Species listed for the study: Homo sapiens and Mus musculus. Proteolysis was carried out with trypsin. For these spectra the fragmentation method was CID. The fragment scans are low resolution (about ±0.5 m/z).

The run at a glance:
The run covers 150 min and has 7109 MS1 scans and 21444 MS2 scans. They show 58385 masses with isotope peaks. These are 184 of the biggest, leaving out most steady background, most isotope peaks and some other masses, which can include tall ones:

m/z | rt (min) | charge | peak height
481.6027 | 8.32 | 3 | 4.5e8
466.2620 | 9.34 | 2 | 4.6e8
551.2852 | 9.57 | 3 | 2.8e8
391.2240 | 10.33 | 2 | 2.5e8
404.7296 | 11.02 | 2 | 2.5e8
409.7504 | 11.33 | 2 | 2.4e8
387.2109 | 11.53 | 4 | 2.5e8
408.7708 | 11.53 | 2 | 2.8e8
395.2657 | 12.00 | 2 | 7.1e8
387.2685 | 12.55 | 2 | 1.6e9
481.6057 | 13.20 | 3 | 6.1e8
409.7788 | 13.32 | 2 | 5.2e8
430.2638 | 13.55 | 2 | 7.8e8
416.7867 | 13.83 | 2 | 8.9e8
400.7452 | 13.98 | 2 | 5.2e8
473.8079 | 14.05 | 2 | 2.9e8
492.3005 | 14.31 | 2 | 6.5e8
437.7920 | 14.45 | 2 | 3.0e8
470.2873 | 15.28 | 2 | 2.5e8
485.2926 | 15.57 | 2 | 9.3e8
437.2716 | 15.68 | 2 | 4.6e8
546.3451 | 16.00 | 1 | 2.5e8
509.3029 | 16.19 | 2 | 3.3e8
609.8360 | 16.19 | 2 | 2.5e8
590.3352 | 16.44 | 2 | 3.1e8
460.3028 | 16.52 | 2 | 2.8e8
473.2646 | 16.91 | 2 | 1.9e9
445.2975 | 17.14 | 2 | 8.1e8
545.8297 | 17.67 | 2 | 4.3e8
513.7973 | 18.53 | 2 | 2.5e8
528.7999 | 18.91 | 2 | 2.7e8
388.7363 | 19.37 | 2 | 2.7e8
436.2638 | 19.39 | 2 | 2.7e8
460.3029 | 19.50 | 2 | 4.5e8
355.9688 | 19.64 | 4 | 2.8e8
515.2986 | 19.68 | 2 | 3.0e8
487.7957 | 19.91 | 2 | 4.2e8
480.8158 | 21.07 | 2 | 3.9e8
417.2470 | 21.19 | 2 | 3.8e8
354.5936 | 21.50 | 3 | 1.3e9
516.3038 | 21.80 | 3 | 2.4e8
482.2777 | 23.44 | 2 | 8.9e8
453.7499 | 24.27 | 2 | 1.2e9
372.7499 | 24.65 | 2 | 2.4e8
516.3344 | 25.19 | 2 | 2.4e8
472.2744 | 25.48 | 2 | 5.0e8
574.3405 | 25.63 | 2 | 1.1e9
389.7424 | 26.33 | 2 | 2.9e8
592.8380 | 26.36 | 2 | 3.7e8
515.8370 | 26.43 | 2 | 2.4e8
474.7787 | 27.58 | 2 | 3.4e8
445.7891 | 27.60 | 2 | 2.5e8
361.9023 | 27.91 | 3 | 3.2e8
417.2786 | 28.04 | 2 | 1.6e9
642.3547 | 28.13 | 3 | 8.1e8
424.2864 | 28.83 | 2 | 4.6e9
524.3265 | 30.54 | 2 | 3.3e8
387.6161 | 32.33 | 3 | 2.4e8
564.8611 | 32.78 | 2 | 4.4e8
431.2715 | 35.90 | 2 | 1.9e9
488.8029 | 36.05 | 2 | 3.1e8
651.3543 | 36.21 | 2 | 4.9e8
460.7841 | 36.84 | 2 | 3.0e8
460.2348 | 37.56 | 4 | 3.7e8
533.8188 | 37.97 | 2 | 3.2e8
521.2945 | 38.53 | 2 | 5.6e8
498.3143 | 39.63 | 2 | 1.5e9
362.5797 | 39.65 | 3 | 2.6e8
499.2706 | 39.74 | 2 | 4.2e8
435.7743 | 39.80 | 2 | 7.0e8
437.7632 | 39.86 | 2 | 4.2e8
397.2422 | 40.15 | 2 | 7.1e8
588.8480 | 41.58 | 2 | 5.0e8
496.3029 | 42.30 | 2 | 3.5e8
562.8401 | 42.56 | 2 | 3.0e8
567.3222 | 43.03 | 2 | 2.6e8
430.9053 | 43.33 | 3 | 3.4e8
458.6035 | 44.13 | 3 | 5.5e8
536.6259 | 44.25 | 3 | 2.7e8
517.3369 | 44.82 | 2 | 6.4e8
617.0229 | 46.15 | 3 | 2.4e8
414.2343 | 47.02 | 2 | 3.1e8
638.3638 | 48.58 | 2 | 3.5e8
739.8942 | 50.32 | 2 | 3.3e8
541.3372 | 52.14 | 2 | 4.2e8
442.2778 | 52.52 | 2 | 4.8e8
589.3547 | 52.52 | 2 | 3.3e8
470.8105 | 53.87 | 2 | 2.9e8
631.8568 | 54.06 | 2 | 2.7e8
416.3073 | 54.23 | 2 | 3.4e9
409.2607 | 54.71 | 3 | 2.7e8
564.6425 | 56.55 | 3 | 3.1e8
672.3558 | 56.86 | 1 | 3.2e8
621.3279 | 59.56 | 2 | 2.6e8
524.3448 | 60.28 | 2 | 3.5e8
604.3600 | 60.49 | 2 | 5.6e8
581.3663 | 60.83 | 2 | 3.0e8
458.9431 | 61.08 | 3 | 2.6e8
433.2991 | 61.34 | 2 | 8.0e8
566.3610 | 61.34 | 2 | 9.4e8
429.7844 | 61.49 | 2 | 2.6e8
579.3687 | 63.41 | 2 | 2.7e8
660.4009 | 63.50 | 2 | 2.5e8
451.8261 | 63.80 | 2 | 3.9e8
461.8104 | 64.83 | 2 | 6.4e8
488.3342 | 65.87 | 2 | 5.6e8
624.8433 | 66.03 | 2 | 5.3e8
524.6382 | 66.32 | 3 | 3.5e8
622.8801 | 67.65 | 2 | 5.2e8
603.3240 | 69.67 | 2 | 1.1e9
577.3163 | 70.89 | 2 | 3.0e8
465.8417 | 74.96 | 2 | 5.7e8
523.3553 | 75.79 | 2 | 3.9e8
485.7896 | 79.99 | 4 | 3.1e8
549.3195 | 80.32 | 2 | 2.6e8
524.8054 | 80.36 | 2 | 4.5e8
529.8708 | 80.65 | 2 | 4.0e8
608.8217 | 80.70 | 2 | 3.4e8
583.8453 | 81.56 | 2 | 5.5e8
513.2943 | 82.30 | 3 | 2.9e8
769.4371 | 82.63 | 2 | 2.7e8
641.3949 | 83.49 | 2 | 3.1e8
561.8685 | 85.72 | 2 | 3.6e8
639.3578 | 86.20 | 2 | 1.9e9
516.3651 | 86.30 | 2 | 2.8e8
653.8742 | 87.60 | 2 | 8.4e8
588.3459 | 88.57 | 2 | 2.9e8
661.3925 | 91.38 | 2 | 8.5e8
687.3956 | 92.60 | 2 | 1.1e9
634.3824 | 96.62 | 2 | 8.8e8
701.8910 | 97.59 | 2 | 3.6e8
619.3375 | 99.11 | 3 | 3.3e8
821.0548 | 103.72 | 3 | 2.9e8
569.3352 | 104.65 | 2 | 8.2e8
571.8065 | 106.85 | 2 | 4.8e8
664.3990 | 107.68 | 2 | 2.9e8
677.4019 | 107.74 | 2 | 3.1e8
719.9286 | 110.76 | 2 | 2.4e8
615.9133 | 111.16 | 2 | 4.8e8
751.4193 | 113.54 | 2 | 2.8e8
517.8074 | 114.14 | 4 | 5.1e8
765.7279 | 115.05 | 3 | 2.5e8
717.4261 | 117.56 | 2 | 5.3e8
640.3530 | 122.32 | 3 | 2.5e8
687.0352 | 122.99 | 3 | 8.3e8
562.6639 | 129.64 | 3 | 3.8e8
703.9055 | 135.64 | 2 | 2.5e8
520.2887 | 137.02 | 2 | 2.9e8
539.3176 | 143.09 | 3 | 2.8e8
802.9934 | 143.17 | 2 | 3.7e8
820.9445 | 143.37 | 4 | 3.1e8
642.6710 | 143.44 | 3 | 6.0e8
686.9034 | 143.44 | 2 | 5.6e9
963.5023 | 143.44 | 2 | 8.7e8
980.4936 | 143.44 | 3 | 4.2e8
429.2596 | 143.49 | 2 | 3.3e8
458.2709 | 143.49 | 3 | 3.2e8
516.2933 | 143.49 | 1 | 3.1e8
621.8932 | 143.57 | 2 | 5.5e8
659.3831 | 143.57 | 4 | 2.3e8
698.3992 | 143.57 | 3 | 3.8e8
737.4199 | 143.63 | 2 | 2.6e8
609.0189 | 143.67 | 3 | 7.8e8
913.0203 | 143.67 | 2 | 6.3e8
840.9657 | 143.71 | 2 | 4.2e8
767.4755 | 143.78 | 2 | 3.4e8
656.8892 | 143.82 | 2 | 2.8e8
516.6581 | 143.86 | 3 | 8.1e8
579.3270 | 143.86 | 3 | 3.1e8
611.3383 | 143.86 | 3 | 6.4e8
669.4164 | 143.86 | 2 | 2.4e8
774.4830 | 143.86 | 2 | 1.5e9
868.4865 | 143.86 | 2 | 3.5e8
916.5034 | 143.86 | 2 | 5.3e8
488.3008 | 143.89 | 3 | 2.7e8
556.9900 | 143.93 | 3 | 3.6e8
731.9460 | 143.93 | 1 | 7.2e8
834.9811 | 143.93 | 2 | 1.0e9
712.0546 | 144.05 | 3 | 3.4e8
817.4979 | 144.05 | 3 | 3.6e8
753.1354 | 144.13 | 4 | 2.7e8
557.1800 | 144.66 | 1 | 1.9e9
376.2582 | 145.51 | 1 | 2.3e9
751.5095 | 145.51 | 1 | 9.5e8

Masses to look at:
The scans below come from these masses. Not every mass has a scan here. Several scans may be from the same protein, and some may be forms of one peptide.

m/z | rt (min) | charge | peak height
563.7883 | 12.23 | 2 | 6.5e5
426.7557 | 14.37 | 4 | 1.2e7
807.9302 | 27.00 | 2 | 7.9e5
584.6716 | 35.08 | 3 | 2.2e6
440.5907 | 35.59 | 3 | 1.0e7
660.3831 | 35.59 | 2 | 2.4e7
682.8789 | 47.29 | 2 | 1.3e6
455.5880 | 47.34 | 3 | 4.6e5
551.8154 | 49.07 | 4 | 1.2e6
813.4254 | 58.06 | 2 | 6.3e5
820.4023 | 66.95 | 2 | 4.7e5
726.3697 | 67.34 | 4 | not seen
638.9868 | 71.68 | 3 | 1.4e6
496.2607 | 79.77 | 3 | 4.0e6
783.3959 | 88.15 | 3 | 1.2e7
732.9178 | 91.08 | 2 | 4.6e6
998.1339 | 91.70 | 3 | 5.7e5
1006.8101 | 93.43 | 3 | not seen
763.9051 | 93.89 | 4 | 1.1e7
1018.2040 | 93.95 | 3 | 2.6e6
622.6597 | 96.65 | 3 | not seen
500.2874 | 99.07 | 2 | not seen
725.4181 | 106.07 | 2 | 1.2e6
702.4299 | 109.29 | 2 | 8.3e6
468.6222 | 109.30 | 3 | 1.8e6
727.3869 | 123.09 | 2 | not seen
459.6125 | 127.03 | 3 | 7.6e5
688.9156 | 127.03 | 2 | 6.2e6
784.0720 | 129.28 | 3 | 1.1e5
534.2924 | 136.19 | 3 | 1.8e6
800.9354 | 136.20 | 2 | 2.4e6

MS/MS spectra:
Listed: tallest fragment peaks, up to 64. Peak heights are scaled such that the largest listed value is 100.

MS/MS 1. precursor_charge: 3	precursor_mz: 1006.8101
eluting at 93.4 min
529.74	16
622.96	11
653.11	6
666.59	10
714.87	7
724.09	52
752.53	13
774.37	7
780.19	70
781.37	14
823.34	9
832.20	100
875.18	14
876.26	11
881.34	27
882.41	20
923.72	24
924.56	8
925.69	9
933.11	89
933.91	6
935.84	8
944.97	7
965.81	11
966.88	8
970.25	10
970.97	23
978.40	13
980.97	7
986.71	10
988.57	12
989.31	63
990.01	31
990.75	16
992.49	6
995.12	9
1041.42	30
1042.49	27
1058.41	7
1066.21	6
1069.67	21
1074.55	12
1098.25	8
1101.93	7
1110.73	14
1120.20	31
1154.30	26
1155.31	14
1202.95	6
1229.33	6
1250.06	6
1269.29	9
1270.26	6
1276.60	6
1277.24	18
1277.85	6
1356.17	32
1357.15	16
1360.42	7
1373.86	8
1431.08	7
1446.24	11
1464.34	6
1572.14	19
Proposed sequence: (+229.16)-VRPYIAEGESDTDSDLC(+57.02)TPC(+57.02)GPPPR (firm, 99%)
From: Potassium voltage-gated channel subfamily KQT member 2 (KCNQ2, O43526, Homo sapiens)
Peaks accounted for: b7^2 529.74, b9^2 622.96, b10^2 666.59, b11^2 724.09, b12^2 774.37, y7 780.19, y7 13C 781.37, b13^2 832.20, b14^2 875.18, y8 881.34, b15-H2O^2 923.72, b15^2 933.11, b16^2 989.31, y9 or b7-NH3 1041.42, b7 1058.41, b17^2 1069.67, b18^2 1120.20, y10 1154.30, y10 13C 1155.31, y11 1269.29, y11 13C 1270.26, b21^2 1277.24, y12 1356.17, y12 13C 1357.15, b23^2 1373.86

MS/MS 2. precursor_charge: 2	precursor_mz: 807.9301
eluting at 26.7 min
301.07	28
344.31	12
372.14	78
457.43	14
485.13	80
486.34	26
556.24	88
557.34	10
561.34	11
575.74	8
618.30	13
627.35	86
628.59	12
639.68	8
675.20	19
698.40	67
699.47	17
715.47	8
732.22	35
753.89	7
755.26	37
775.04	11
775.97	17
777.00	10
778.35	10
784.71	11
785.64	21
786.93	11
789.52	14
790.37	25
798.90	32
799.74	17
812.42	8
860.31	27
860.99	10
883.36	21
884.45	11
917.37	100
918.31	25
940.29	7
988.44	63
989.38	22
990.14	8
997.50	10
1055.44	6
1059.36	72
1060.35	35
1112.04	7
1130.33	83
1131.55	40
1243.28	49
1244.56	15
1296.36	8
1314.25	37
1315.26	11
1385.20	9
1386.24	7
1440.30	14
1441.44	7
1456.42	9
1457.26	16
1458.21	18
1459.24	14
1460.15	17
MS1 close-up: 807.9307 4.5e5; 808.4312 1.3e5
Proposed sequence: (+229.16)-AALAAAGGAGGGGGGAGSR (firm, 99%)
From: Coiled-coil domain-containing protein 85C (Ccdc85c, E9Q6B2)
Peaks accounted for: b1 301.07, a2 344.31, b2 372.14, b3 485.13, b4 556.24, b4 13C 557.34, y7 561.34, y8 618.30, b5 627.35, y9 675.20, b6 698.40, b6 13C 699.47, y10 732.22, b7 755.26, parent-H2O^2 798.90, b8 812.42, y12 860.31, b9 883.36, b9 13C 884.45, y13 917.37, y13 13C 918.31, b10 940.29, y14 988.44, y14 13C 989.38, b11 997.50, y15 1059.36, y15 13C 1060.35, y16 1130.33, y17 1243.28, y18 1314.25, y18 13C 1315.26

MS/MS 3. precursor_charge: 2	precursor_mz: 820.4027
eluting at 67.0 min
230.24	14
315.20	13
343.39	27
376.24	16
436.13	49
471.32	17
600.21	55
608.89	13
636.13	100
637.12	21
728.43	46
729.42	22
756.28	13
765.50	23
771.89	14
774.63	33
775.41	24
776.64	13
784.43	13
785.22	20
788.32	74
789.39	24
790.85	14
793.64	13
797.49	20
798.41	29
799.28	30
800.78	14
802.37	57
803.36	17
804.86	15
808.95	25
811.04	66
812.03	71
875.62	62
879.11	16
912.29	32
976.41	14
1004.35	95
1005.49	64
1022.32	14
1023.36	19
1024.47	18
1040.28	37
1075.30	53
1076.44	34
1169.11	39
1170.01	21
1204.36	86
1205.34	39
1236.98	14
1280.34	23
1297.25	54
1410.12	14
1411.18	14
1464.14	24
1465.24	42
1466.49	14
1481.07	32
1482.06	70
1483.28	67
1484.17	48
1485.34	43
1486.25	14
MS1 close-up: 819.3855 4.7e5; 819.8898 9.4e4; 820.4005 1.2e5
Proposed sequence: (+229.16)-LQEQFEAETC(+57.02)R (firm, 99%)
From: Paralemmin-3 (Palm3, A2TJV2)
Peaks accounted for: a1 315.20, y3 436.13, b2 471.32, b3 600.21, y5 636.13, y5 13C 637.12, b4 728.43, b4 13C 729.42, parent-H2O^2 811.04, y7 912.29, a6 976.41, b6 1004.35, b6 13C 1005.49, y8-H2O 1022.32, y8-NH3 1023.36, y8 1040.28, b7 1075.30, b7 13C 1076.44, y9 1169.11, y9 13C 1170.01, b8 1204.36, b8 13C 1205.34, y10-NH3 1280.34, y10 1297.25

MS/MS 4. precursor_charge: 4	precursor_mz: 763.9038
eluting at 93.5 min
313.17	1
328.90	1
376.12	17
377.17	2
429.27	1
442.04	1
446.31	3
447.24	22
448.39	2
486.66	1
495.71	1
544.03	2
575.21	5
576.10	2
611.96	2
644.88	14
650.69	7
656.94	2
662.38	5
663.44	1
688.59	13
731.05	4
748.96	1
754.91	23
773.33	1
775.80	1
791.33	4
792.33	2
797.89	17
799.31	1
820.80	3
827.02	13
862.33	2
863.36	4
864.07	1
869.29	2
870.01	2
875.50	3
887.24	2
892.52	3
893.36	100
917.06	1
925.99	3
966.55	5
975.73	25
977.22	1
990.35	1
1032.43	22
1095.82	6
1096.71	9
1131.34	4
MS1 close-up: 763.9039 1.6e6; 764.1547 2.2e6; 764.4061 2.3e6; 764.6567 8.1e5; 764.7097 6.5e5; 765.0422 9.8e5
Proposed sequence: (+229.16)-ALSQAGEATAGHPEEATVIQAESQAK(+229.16) (good, 90%)
From: A-kinase anchor protein 5 (Akap5, D3YVF0)
Peaks accounted for: y1 376.12, y1 13C 377.17, y2 447.24, y2 13C 448.39, y3 575.21, y3 13C 576.10, y5 791.33, y5 13C 792.33, b7-NH3 869.29, b16^2 875.50, b25^3 893.36, b17^2 925.99, b18-H2O^2 966.55, b18^2 975.73, b19^2 1032.43, b20^2 1095.82, b21^2 1131.34

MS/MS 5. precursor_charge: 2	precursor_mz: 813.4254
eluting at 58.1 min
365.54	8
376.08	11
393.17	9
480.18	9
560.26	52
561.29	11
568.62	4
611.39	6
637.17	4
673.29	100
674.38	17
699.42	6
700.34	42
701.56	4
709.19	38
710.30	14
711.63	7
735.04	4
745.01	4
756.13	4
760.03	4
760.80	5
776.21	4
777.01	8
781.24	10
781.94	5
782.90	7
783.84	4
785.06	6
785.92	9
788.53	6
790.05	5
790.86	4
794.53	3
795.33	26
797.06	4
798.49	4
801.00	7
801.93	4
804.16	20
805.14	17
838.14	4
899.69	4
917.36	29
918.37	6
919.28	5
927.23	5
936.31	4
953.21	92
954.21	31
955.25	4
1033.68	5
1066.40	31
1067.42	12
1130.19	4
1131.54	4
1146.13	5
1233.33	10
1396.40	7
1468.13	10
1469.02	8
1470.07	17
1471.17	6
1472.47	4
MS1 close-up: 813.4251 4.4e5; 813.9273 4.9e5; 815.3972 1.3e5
Proposed sequence: (+229.16)-YSNDEDLPSK(+229.16) (firm, 99%)
From: Allograft inflammatory factor 1 (Aif1, O70200)
Peaks accounted for: y1 376.08, b1 393.17, b2 480.18, y3 560.26, y3 13C 561.29, y4 673.29, y4 13C 674.38, b4 709.19, b4 13C 710.30, parent-H2O^2 804.16, b5 838.14, y6 917.36, y6 13C 918.37, b6-NH3 936.31, b6 953.21, b6 13C 954.21, b7 1066.40, b7 13C 1067.42, b9-NH3 or y9 1233.33

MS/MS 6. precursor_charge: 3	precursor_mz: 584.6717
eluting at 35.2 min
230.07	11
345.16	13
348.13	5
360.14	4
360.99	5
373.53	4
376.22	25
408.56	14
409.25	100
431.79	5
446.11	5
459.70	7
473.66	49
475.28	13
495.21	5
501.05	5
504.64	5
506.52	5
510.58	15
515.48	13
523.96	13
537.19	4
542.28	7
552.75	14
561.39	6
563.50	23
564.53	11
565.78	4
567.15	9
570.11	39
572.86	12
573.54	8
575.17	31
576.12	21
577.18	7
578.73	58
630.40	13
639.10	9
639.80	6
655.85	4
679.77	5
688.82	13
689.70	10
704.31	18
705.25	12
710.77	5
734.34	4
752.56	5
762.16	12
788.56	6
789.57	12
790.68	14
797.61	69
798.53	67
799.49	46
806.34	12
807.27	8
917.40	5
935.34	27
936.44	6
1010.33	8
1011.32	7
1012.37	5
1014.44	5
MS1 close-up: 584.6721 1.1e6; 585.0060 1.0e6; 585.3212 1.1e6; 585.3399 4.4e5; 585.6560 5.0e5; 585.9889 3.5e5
Proposed sequence: (+229.16)-DK(+229.16)DETETVK(+229.16) (firm, 99%)
From: Pericentriolar material 1 protein (Pcm1, Q9R0L6)
Peaks accounted for: b1 345.16, y1 376.22, b3^2 409.25, b4^2 473.66, y2 475.28, parent-H2O^3 578.73, b7-H2O^2 630.40, b7^2 639.10, b8^2 688.82, y8^2 704.31, y5 806.34, y6 935.34, y6 13C 936.44

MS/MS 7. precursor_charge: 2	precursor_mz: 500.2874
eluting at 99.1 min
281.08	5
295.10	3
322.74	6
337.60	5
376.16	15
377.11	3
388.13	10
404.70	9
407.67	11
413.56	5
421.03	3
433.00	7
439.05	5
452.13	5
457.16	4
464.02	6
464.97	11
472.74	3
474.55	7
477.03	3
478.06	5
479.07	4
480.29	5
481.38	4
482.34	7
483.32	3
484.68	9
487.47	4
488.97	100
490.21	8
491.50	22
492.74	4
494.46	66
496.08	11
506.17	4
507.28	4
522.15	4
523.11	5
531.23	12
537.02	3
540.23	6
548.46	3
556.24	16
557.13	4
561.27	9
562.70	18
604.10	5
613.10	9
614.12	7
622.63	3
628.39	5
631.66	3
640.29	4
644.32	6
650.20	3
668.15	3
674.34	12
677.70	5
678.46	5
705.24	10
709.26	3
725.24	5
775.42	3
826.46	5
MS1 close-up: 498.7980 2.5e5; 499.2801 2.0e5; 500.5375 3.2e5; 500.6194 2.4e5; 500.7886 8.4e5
Proposed sequence: none found

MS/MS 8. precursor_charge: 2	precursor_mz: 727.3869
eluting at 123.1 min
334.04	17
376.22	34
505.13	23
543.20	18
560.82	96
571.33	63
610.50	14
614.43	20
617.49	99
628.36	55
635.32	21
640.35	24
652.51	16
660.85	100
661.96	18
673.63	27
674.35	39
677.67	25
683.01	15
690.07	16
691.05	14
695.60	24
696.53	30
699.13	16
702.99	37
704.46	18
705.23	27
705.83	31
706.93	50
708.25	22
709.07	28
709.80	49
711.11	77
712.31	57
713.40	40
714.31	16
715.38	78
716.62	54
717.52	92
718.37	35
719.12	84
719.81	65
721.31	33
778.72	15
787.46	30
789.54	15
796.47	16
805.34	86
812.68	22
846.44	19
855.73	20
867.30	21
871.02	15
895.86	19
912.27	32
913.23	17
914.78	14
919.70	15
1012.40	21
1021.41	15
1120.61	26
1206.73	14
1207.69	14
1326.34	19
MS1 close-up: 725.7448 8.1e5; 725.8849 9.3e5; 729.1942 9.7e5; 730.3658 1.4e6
Proposed sequence: unknown

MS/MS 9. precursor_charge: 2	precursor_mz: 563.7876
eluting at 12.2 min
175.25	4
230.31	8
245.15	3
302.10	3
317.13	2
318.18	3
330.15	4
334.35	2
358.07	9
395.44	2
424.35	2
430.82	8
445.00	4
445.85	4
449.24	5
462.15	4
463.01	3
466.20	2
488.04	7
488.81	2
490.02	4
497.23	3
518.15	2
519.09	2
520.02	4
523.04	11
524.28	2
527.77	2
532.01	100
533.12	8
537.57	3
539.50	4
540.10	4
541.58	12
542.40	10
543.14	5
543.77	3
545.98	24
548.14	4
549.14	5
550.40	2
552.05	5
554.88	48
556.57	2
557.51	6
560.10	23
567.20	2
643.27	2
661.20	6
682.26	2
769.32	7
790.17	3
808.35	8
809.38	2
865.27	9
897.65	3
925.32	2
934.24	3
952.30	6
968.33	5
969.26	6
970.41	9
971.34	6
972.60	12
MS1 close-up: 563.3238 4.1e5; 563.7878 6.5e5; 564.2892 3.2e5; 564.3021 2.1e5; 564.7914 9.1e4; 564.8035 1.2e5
Proposed sequence: (+229.16)-QSDTFGSR (firm, 99%)
From: Proline-rich coiled-coil 2B (Prrc2b, F8WHT3)
Peaks accounted for: y3-NH3 302.10, a1 330.15, b1 358.07, y4 466.20, a3 532.01, b3-NH3 543.14, y5-H2O 549.14, parent-H2O^2 554.88, b3 560.10, y5 567.20, b4-H2O 643.27, b4 661.20, y6 682.26, b5-H2O 790.17, b5 808.35, b5 13C 809.38, b6 865.27, b7-H2O 934.24, b7 952.30

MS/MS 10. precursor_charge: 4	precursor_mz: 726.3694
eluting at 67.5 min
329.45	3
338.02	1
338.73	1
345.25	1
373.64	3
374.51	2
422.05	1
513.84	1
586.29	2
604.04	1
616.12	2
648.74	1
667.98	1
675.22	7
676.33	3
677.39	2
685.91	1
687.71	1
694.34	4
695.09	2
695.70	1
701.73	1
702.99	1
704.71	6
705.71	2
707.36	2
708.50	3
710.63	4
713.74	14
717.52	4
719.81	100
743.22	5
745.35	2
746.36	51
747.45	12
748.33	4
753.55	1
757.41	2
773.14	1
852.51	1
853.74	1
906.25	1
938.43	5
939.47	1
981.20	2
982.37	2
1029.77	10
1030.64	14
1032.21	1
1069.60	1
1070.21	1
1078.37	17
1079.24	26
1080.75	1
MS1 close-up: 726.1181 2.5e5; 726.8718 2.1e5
Proposed sequence: (+229.16)-SVTSAAPPSPATTHQHSLEEPSN(+0.98)GIR as its M+1 isotope (tentative, 40%)
From: A-kinase anchor protein 5 (Akap5, D3YVF0), if the peptide is right
Peaks accounted for: b4-H2O 586.29, b5 675.22, b5 13C 676.33, y20-H2O^3 or y20-NH3^3 713.74, y20^3 719.81, y21^3 743.22, b6 746.36, b6 13C 747.45, y19^2 1029.77, y20^2 1078.37

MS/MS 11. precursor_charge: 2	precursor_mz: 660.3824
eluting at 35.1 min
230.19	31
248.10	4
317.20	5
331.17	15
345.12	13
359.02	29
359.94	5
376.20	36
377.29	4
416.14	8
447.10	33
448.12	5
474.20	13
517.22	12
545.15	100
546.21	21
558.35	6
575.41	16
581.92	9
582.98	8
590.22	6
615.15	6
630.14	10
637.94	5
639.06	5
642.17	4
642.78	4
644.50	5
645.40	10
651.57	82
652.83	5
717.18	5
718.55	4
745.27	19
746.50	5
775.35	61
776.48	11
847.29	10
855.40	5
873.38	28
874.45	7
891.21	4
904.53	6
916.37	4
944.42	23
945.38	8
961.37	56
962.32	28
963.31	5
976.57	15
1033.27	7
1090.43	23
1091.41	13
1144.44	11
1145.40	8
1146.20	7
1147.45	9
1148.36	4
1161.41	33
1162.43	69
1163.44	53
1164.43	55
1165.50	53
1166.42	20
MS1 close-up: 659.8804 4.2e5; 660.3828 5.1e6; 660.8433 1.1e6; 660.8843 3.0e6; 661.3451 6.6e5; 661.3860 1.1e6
Proposed sequence: (+229.16)-EGELSQAK(+229.16) (firm, 98%)
From: A-kinase anchor protein 5 (Akap5, D3YVF0)
Peaks accounted for: a1 331.17, b1 359.02, b1 13C 359.94, y1 376.20, y1 13C 377.29, b2 416.14, y2 447.10, y2 13C 448.12, a3 517.22, b3 545.15, b3 13C 546.21, y3 575.41, parent-H2O^2 651.57, b5 745.27, y5 775.35, y5 13C 776.48, b6-H2O 855.40, b6 873.38, b6 13C 874.45, y6 904.53, a7 916.37, b7 944.42, b7 13C 945.38, y7 961.37, y7 13C 962.32

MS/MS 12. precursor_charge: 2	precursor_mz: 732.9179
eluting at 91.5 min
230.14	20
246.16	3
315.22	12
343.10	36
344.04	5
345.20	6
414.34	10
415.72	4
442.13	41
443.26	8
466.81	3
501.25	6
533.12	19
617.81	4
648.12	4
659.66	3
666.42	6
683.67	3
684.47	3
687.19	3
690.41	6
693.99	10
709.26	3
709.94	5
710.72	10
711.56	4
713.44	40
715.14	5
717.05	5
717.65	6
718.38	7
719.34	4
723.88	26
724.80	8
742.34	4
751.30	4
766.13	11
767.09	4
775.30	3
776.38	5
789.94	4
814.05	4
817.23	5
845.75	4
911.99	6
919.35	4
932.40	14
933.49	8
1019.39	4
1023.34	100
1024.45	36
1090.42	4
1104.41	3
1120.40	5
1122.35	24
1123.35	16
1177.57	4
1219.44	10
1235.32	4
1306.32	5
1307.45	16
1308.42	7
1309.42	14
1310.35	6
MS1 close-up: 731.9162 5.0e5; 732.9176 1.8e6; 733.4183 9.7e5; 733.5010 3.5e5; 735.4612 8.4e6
Proposed sequence: (+229.16)-LVPTYESASIR (good, 95%)
From: Choline O-acetyltransferase (Chat, Q03059)
Peaks accounted for: a1 315.22, b1 343.10, b2 442.13, b2 13C 443.26, y5 533.12, parent-H2O^2 723.88, a5 775.30, b6 932.40, b6 13C 933.49, b7 1019.39, y9 1023.34, y9 13C 1024.45, b8 1090.42, y10-H2O 1104.41, y10 1122.35, y10 13C 1123.35, b9 1177.57

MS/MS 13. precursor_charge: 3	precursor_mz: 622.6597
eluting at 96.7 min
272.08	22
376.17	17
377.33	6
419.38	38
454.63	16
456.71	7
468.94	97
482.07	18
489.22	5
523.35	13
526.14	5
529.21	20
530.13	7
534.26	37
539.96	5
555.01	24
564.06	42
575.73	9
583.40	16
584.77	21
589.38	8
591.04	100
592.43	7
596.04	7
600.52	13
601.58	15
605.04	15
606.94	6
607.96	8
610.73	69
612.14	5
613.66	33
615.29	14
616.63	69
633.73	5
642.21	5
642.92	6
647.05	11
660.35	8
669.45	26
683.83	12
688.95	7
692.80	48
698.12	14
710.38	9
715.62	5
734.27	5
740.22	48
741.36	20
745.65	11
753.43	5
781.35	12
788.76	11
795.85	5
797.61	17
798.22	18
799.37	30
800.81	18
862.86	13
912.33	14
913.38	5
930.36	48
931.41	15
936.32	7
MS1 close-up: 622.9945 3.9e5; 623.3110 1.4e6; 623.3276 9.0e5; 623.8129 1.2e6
Proposed sequence: (+229.16)-SPDPNPVMTDTPIPR (firm, 99%)
From: Neogenin (Neo1, P97798)
Peaks accounted for: y2 272.08, y8-H2O^2 456.71, b7^2 468.94, b3 529.21, b3 13C 530.13, b8^2 534.26, y10^2 564.06, b9-H2O^2 575.73, y5 583.40, b9^2 584.77, parent-H2O^3 616.63, b10^2 642.21, y12^2 669.45, b11-H2O^2 683.83, b11^2 692.80, b5 740.22, y7-H2O 781.35, y7 799.37, y8-H2O 912.33, y8 930.36, y8 13C 931.41, b7 936.32

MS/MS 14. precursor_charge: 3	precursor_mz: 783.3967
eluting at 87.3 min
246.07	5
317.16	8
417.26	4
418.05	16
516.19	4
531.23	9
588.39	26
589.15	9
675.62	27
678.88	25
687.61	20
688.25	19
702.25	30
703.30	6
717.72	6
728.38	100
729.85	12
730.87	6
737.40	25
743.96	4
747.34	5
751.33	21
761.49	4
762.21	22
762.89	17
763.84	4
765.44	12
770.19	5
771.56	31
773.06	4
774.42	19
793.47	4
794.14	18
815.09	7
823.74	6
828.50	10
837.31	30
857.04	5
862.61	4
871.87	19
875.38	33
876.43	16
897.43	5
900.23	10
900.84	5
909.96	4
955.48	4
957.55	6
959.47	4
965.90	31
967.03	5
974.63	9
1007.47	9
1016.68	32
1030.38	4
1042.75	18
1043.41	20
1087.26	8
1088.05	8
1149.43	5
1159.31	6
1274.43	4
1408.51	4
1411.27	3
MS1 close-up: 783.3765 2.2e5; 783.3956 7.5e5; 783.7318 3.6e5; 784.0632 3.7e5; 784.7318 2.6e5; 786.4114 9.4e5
Proposed sequence: (+229.16)-EQSQPC(+57.02)AENTVLSSGLTAAR (firm, 99%)
From: Casein kinase II subunit alpha' (Csnk2a2, O54833)
Peaks accounted for: y2 246.07, y3 317.16, y4 418.05, y5 531.23, y6 588.39, b10-H2O^2 678.88, b10^2 687.61, b4 702.25, b4 13C 703.30, b11-H2O^2 728.38, b11^2 737.40, y8 762.21, b12^2 794.14, y16^2 823.74, b13-H2O^2 828.50, b13^2 837.31, b14-H2O^2 871.87, y9 875.38, y9 13C 876.43, b15-H2O^2 900.23, b6 959.47, b16^2 965.90, y10 974.63, b17-H2O^2 1007.47, b17^2 1016.68, b7 1030.38, b8 1159.31

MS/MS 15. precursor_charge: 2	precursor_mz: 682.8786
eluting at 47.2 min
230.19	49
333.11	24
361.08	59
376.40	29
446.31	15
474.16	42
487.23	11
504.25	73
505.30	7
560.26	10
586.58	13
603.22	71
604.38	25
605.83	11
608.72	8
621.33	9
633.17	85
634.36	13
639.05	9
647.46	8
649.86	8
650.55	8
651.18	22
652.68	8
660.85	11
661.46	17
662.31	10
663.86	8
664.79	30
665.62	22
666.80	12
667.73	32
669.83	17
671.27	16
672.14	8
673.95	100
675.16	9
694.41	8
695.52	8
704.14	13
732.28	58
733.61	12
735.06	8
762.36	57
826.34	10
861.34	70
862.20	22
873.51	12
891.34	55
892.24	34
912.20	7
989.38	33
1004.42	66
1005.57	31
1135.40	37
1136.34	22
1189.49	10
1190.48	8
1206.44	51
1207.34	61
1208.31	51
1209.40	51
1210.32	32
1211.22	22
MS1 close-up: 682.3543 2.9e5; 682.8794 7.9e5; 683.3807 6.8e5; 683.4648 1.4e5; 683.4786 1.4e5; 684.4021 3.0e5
Proposed sequence: (+229.16)-MIEEEQK(+229.16) (firm, 99%)
From: Pericentriolar material 1 protein (Pcm1, Q9R0L6)
Peaks accounted for: a1 333.11, b1 361.08, y5^2 or a2 446.31, b2 474.16, y2-NH3 487.23, y2 504.25, y2 13C 505.30, b3 603.22, b3 13C 604.38, y3 633.17, y3 13C 634.36, parent-H2O^2 673.95, b4 732.28, y4 762.36, b5 861.34, b5 13C 862.20, y5 891.34, y5 13C 892.24, b6 989.38, y6 1004.42, y6 13C 1005.57

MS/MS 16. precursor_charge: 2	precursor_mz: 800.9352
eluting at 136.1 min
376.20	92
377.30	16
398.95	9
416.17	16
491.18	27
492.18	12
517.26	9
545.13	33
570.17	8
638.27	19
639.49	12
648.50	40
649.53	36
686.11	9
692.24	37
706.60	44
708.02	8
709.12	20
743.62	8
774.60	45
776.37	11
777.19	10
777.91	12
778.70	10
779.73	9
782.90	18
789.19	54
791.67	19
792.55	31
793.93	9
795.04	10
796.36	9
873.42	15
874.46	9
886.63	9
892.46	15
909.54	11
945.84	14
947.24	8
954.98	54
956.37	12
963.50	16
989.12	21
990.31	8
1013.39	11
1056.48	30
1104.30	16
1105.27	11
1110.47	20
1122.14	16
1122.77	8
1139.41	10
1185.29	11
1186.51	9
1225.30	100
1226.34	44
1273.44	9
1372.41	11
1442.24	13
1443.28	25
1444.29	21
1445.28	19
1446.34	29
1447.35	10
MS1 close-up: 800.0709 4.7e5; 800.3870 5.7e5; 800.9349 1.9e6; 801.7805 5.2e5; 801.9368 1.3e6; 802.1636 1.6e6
Proposed sequence: (+229.16)-GEEFLSAFDK(+229.16) (firm, 99%)
From: Proline-rich coiled-coil 2B (Prrc2b, F8WHT3)
Peaks accounted for: y1 376.20, y1 13C 377.30, b2 416.17, y2 491.18, y2 13C 492.18, a3 517.26, b3 545.13, y3 638.27, b4 692.24, y5 796.36, b6 or y6-NH3 892.46, y6 909.54, b7 963.50, y7 1056.48, b8 1110.47

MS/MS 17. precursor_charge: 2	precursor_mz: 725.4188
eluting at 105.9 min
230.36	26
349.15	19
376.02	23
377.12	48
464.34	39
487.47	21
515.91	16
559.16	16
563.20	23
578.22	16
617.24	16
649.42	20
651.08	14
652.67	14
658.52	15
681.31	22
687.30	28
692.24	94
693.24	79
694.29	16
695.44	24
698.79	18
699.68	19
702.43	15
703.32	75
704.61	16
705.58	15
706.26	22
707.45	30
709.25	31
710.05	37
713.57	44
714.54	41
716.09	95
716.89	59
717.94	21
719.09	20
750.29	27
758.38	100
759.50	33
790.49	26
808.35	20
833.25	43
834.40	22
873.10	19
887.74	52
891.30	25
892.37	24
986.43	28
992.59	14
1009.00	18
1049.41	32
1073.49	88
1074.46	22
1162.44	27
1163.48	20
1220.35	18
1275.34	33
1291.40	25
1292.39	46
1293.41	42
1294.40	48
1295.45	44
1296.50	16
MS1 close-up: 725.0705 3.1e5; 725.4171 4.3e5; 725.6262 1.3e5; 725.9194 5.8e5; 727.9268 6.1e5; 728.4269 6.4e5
Proposed sequence: (+229.16)-FSVEAQTGIIR (firm, 99%)
From: Cadherin-11 (Cdh11, P55288)
Peaks accounted for: a1 349.15, b1 377.12, b2 464.34, y5 559.16, b3 563.20, y6 687.30, b4 692.24, parent-H2O^2 716.09, y7 758.38, y7 13C 759.50, b6 891.30, y9 986.43, b8 1049.41, y10 1073.49, y10 13C 1074.46, b9 1162.44, b9 13C 1163.48

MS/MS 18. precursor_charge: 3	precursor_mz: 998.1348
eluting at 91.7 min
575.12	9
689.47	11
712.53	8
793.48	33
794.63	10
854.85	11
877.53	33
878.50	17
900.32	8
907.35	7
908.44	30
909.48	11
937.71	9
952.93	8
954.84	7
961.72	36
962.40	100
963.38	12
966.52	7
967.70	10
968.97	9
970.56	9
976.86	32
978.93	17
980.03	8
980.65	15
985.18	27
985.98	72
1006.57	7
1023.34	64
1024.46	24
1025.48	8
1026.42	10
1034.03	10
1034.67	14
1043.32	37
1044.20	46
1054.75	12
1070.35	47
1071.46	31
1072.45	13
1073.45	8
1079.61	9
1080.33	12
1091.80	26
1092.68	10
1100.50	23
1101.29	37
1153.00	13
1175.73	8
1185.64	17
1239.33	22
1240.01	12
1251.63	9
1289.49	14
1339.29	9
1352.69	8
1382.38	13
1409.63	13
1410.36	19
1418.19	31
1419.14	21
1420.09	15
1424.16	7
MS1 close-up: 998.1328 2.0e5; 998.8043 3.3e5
Proposed sequence: (+229.16)-SVYVDDDSEAAGNRVDYAFNTNANR (firm, 99%)
From: Adhesion G protein-coupled receptor L1 (Adgrl1, Q80TR1)
Peaks accounted for: y5 575.12, b5 793.48, b5 13C 794.63, b14^2 854.85, y16^2 877.53, y8 907.35, b6 908.44, b6 13C 909.48, b16-H2O^2 952.93, b16^2 962.40, b7 1023.34, b7 13C 1024.46, b17^2 or y19^2 1043.32, y9 1070.35, y9 13C 1071.46, y20^2 1100.50, b19^2 1153.00, y10 1185.64, b9 1239.33, y23^2 1289.49, b23^2 1352.69, b24^2 1409.63

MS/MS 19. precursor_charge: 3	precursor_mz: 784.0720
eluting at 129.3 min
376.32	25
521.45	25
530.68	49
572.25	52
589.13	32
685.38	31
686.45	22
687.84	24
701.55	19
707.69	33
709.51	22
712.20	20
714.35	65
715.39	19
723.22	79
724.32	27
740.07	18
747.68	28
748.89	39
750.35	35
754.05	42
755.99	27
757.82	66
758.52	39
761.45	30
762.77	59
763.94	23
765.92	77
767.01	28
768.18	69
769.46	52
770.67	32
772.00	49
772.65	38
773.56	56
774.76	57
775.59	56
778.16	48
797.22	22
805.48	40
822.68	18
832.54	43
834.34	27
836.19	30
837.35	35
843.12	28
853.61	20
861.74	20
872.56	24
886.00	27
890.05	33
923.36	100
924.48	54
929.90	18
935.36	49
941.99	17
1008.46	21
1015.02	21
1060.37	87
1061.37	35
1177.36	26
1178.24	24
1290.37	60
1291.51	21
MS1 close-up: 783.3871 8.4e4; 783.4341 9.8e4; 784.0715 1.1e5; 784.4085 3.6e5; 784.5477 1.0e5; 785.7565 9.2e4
Proposed sequence: (+229.16)-NLDLSYNQLHSLGSEQFR (firm, 99%)
From: Leucine-rich repeat transmembrane neuronal protein 3 (Lrrtm3, Q8BZ81)
Peaks accounted for: y9^2 530.68, b3 572.25, b4 685.38, b10^2 714.35, y6 723.22, y6 13C 724.32, b11^2 757.82, parent-H2O^3 778.16, b13-NH3^2 or b13-H2O^2 834.34, y7 836.19, b13^2 843.12, y15^2 890.05, y8 923.36, y8 13C 924.48, b6 935.36, b15-H2O^2 941.99, b16^2 1015.02, y9 1060.37, y9 13C 1061.37, b8 1177.36, b8 13C 1178.24

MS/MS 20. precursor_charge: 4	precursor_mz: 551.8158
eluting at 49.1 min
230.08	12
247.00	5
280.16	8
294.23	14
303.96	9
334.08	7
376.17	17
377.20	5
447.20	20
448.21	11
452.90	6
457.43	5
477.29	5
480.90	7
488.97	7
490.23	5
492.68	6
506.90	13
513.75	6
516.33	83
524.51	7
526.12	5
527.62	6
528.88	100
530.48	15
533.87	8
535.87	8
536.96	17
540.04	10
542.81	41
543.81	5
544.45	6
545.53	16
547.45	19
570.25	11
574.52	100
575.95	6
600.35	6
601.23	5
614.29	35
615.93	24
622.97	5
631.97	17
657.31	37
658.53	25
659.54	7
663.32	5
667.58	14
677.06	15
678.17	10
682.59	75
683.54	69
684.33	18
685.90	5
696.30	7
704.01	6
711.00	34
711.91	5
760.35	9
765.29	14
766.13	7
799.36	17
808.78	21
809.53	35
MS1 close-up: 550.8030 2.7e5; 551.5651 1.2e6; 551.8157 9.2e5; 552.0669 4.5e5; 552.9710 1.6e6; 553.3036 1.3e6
Proposed sequence: (+229.16)-SNRPVSADGNYRPLAK(+229.16) as its M+1 isotope (firm, 99%)
From: Pericentriolar material 1 protein (Pcm1, Q9R0L6)
Peaks accounted for: b3^2 294.23, y1 376.17, y1 13C 377.20, y2 447.20, b12^3 516.33, b8^2 528.88, b3-NH3 570.25, y8^2 574.52, b10^2 614.29, y9^2 631.97, y4 657.31, y10^2 667.58, y11^2 711.00, y12^2 760.35, y13^2 808.78

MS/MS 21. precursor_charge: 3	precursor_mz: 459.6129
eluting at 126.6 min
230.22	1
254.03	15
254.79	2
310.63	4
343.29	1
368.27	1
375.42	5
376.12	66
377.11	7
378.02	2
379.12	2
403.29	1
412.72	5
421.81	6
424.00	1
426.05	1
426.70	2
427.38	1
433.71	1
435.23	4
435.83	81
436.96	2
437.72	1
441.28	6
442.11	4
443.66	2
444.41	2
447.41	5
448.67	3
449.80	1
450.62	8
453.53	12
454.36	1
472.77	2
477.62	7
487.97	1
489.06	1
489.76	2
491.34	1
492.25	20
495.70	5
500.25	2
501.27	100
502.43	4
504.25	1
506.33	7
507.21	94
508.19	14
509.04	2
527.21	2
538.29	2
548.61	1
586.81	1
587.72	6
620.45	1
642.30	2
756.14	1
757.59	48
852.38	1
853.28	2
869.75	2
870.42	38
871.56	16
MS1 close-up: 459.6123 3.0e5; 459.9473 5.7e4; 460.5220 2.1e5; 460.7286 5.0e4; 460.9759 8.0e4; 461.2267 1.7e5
Proposed sequence: (+229.16)-IIADDLMK(+229.16) (good, 85%); else (+229.16)-FSRHLMK(+229.16) (speculative, 10%)
From: Adenylate cyclase type 9 (Adcy9, P51830)
Peaks accounted for, taking the likeliest candidate: y2^2 254.03, y3^2 310.63, y1 376.12, y1 13C 377.11, b5^2 379.12, b6^2 435.83, parent-H2O^3 453.53, b7-H2O^2 492.25, b7^2 501.27, y2 507.21, y2 13C 508.19, b3 527.21, b5 757.59, b6 870.42, b6 13C 871.56

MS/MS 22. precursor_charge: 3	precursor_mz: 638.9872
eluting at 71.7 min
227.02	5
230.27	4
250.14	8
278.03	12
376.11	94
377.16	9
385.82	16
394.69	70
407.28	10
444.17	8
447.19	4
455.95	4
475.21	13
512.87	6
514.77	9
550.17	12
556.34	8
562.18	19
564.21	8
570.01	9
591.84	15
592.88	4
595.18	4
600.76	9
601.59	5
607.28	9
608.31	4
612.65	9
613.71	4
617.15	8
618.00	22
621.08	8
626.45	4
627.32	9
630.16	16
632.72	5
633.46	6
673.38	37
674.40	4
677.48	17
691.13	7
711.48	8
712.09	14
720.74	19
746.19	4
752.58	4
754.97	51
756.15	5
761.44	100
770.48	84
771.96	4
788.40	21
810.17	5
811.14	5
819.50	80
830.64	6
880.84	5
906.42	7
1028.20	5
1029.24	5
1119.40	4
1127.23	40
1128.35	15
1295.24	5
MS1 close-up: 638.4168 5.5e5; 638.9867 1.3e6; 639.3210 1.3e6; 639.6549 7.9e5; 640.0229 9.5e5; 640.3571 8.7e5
Proposed sequence: NYEYYASHVPESVK(+229.16) (firm, 99%)
From: 3'(2'),5'-bisphosphate nucleotidase 1 (Bpnt1, Q9Z0S1)
Peaks accounted for: b2 278.03, y1 376.11, y1 13C 377.16, y5^2 or y9^3 394.69, y6^2 444.17, y2 475.21, y7^2 512.87, b8^2 514.77, y8^2 556.34, y3 562.18, b9^2 564.21, b4 570.01, y9^2 591.84, b10^2 612.65, y10^2 673.38, b11^2 677.48, b12^2 720.74, y11^2 754.97, b13-H2O^2 761.44, b13^2 770.48, y5 788.40, y12^2 819.50, b8 1028.20, b9 1127.23, b9 13C 1128.35

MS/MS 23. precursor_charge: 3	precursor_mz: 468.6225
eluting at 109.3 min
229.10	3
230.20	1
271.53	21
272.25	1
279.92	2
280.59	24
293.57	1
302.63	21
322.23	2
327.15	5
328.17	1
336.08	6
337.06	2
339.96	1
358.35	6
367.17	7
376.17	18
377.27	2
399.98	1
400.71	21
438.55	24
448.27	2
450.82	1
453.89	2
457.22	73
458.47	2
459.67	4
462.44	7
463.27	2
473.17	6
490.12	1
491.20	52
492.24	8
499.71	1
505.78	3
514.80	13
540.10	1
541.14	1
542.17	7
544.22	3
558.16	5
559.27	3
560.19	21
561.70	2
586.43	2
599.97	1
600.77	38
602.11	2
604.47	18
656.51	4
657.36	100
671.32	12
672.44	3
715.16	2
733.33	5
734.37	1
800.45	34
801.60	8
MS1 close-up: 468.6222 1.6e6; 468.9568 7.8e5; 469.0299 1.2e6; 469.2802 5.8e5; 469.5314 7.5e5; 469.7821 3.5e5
Proposed sequence: (+229.16)-IQSLELDK(+229.16) (firm, 98%)
From: Arf-GAP with SH3 domain, ANK repeat and PH domain-containing protein 1 (Asap1, Q9QWY8)
Peaks accounted for: y3^2 302.63, b4-H2O^2 327.15, b4^2 336.08, y4^2 367.17, y1 376.17, y1 13C 377.27, b5^2 400.71, b6^2 457.22, y2-H2O 473.17, y2 491.20, y2 13C 492.24, b7-H2O^2 505.78, b7^2 514.80, b3 558.16, y3 604.47, b4 671.32, b4 13C 672.44, y4 733.33, y4 13C 734.37, b5 800.45, b5 13C 801.60

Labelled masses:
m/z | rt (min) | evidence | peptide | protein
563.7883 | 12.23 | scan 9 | (+229.16)-QSDTFGSR | Prrc2b
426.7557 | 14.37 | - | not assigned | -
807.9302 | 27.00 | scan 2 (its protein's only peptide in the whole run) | (+229.16)-AALAAAGGAGGGGGGAGSR | Ccdc85c (rests on one peptide)
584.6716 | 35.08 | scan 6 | (+229.16)-DK(+229.16)DETETVK(+229.16) | Pcm1
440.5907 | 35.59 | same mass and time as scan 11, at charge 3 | (+229.16)-EGELSQAK(+229.16) | Akap5
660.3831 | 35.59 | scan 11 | (+229.16)-EGELSQAK(+229.16) | Akap5
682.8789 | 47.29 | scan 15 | (+229.16)-MIEEEQK(+229.16) | Pcm1
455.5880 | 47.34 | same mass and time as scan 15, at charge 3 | (+229.16)-MIEEEQK(+229.16) | Pcm1
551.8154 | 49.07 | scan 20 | (+229.16)-SNRPVSADGNYRPLAK(+229.16) as its M+1 isotope | Pcm1
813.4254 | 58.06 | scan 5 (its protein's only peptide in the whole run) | (+229.16)-YSNDEDLPSK(+229.16) | Aif1 (rests on one peptide)
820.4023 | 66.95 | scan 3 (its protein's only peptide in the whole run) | (+229.16)-LQEQFEAETC(+57.02)R | Palm3 (rests on one peptide)
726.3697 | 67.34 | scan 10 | (+229.16)-SVTSAAPPSPATTHQHSLEEPSN(+0.98)GIR as its M+1 isotope (only a guess) | Akap5, if the peptide is right
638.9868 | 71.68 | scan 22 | NYEYYASHVPESVK(+229.16) | Bpnt1
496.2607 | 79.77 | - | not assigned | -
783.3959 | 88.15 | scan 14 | (+229.16)-EQSQPC(+57.02)AENTVLSSGLTAAR | Csnk2a2
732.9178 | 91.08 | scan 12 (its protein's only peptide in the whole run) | (+229.16)-LVPTYESASIR | Chat (rests on one peptide)
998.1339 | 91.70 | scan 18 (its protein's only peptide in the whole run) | (+229.16)-SVYVDDDSEAAGNRVDYAFNTNANR | Adgrl1 (rests on one peptide)
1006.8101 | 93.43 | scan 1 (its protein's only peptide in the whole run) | (+229.16)-VRPYIAEGESDTDSDLC(+57.02)TPC(+57.02)GPPPR | KCNQ2 (rests on one peptide)
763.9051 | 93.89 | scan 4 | (+229.16)-ALSQAGEATAGHPEEATVIQAESQAK(+229.16) | Akap5
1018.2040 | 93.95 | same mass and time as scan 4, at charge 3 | (+229.16)-ALSQAGEATAGHPEEATVIQAESQAK(+229.16) | Akap5
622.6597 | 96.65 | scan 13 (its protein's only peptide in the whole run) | (+229.16)-SPDPNPVMTDTPIPR | Neo1 (rests on one peptide)
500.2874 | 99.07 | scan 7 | not assigned | -
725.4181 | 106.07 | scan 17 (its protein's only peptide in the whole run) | (+229.16)-FSVEAQTGIIR | Cdh11 (rests on one peptide)
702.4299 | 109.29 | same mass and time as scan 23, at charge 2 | (+229.16)-IQSLELDK(+229.16) | Asap1
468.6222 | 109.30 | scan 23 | (+229.16)-IQSLELDK(+229.16) | Asap1
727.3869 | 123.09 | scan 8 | not assigned | -
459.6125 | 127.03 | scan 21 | (+229.16)-IIADDLMK(+229.16) | Adcy9
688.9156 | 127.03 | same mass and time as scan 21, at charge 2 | (+229.16)-IIADDLMK(+229.16) | Adcy9
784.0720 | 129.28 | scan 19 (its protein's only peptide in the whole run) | (+229.16)-NLDLSYNQLHSLGSEQFR | Lrrtm3 (rests on one peptide)
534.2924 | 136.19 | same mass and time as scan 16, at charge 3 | (+229.16)-GEEFLSAFDK(+229.16) | Prrc2b
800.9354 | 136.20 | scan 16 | (+229.16)-GEEFLSAFDK(+229.16) | Prrc2b

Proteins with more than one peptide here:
- Scans 4 and 11: 2 peptides of A-kinase anchor protein 5 (Akap5, D3YVF0). These scans cover residues 319-344 and 369-376 of its 745 residues. Scan 10 may belong here too.
- Scans 6, 15 and 20: 3 peptides of Pericentriolar material 1 protein (Pcm1, Q9R0L6). These scans cover residues 952-967, 1740-1748 and 1986-1992 of its 2025 residues.
- Scans 9 and 16: 2 peptides of Proline-rich coiled-coil 2B (Prrc2b, F8WHT3). These scans cover residues 818-827 and 1272-1279 of its 2230 residues.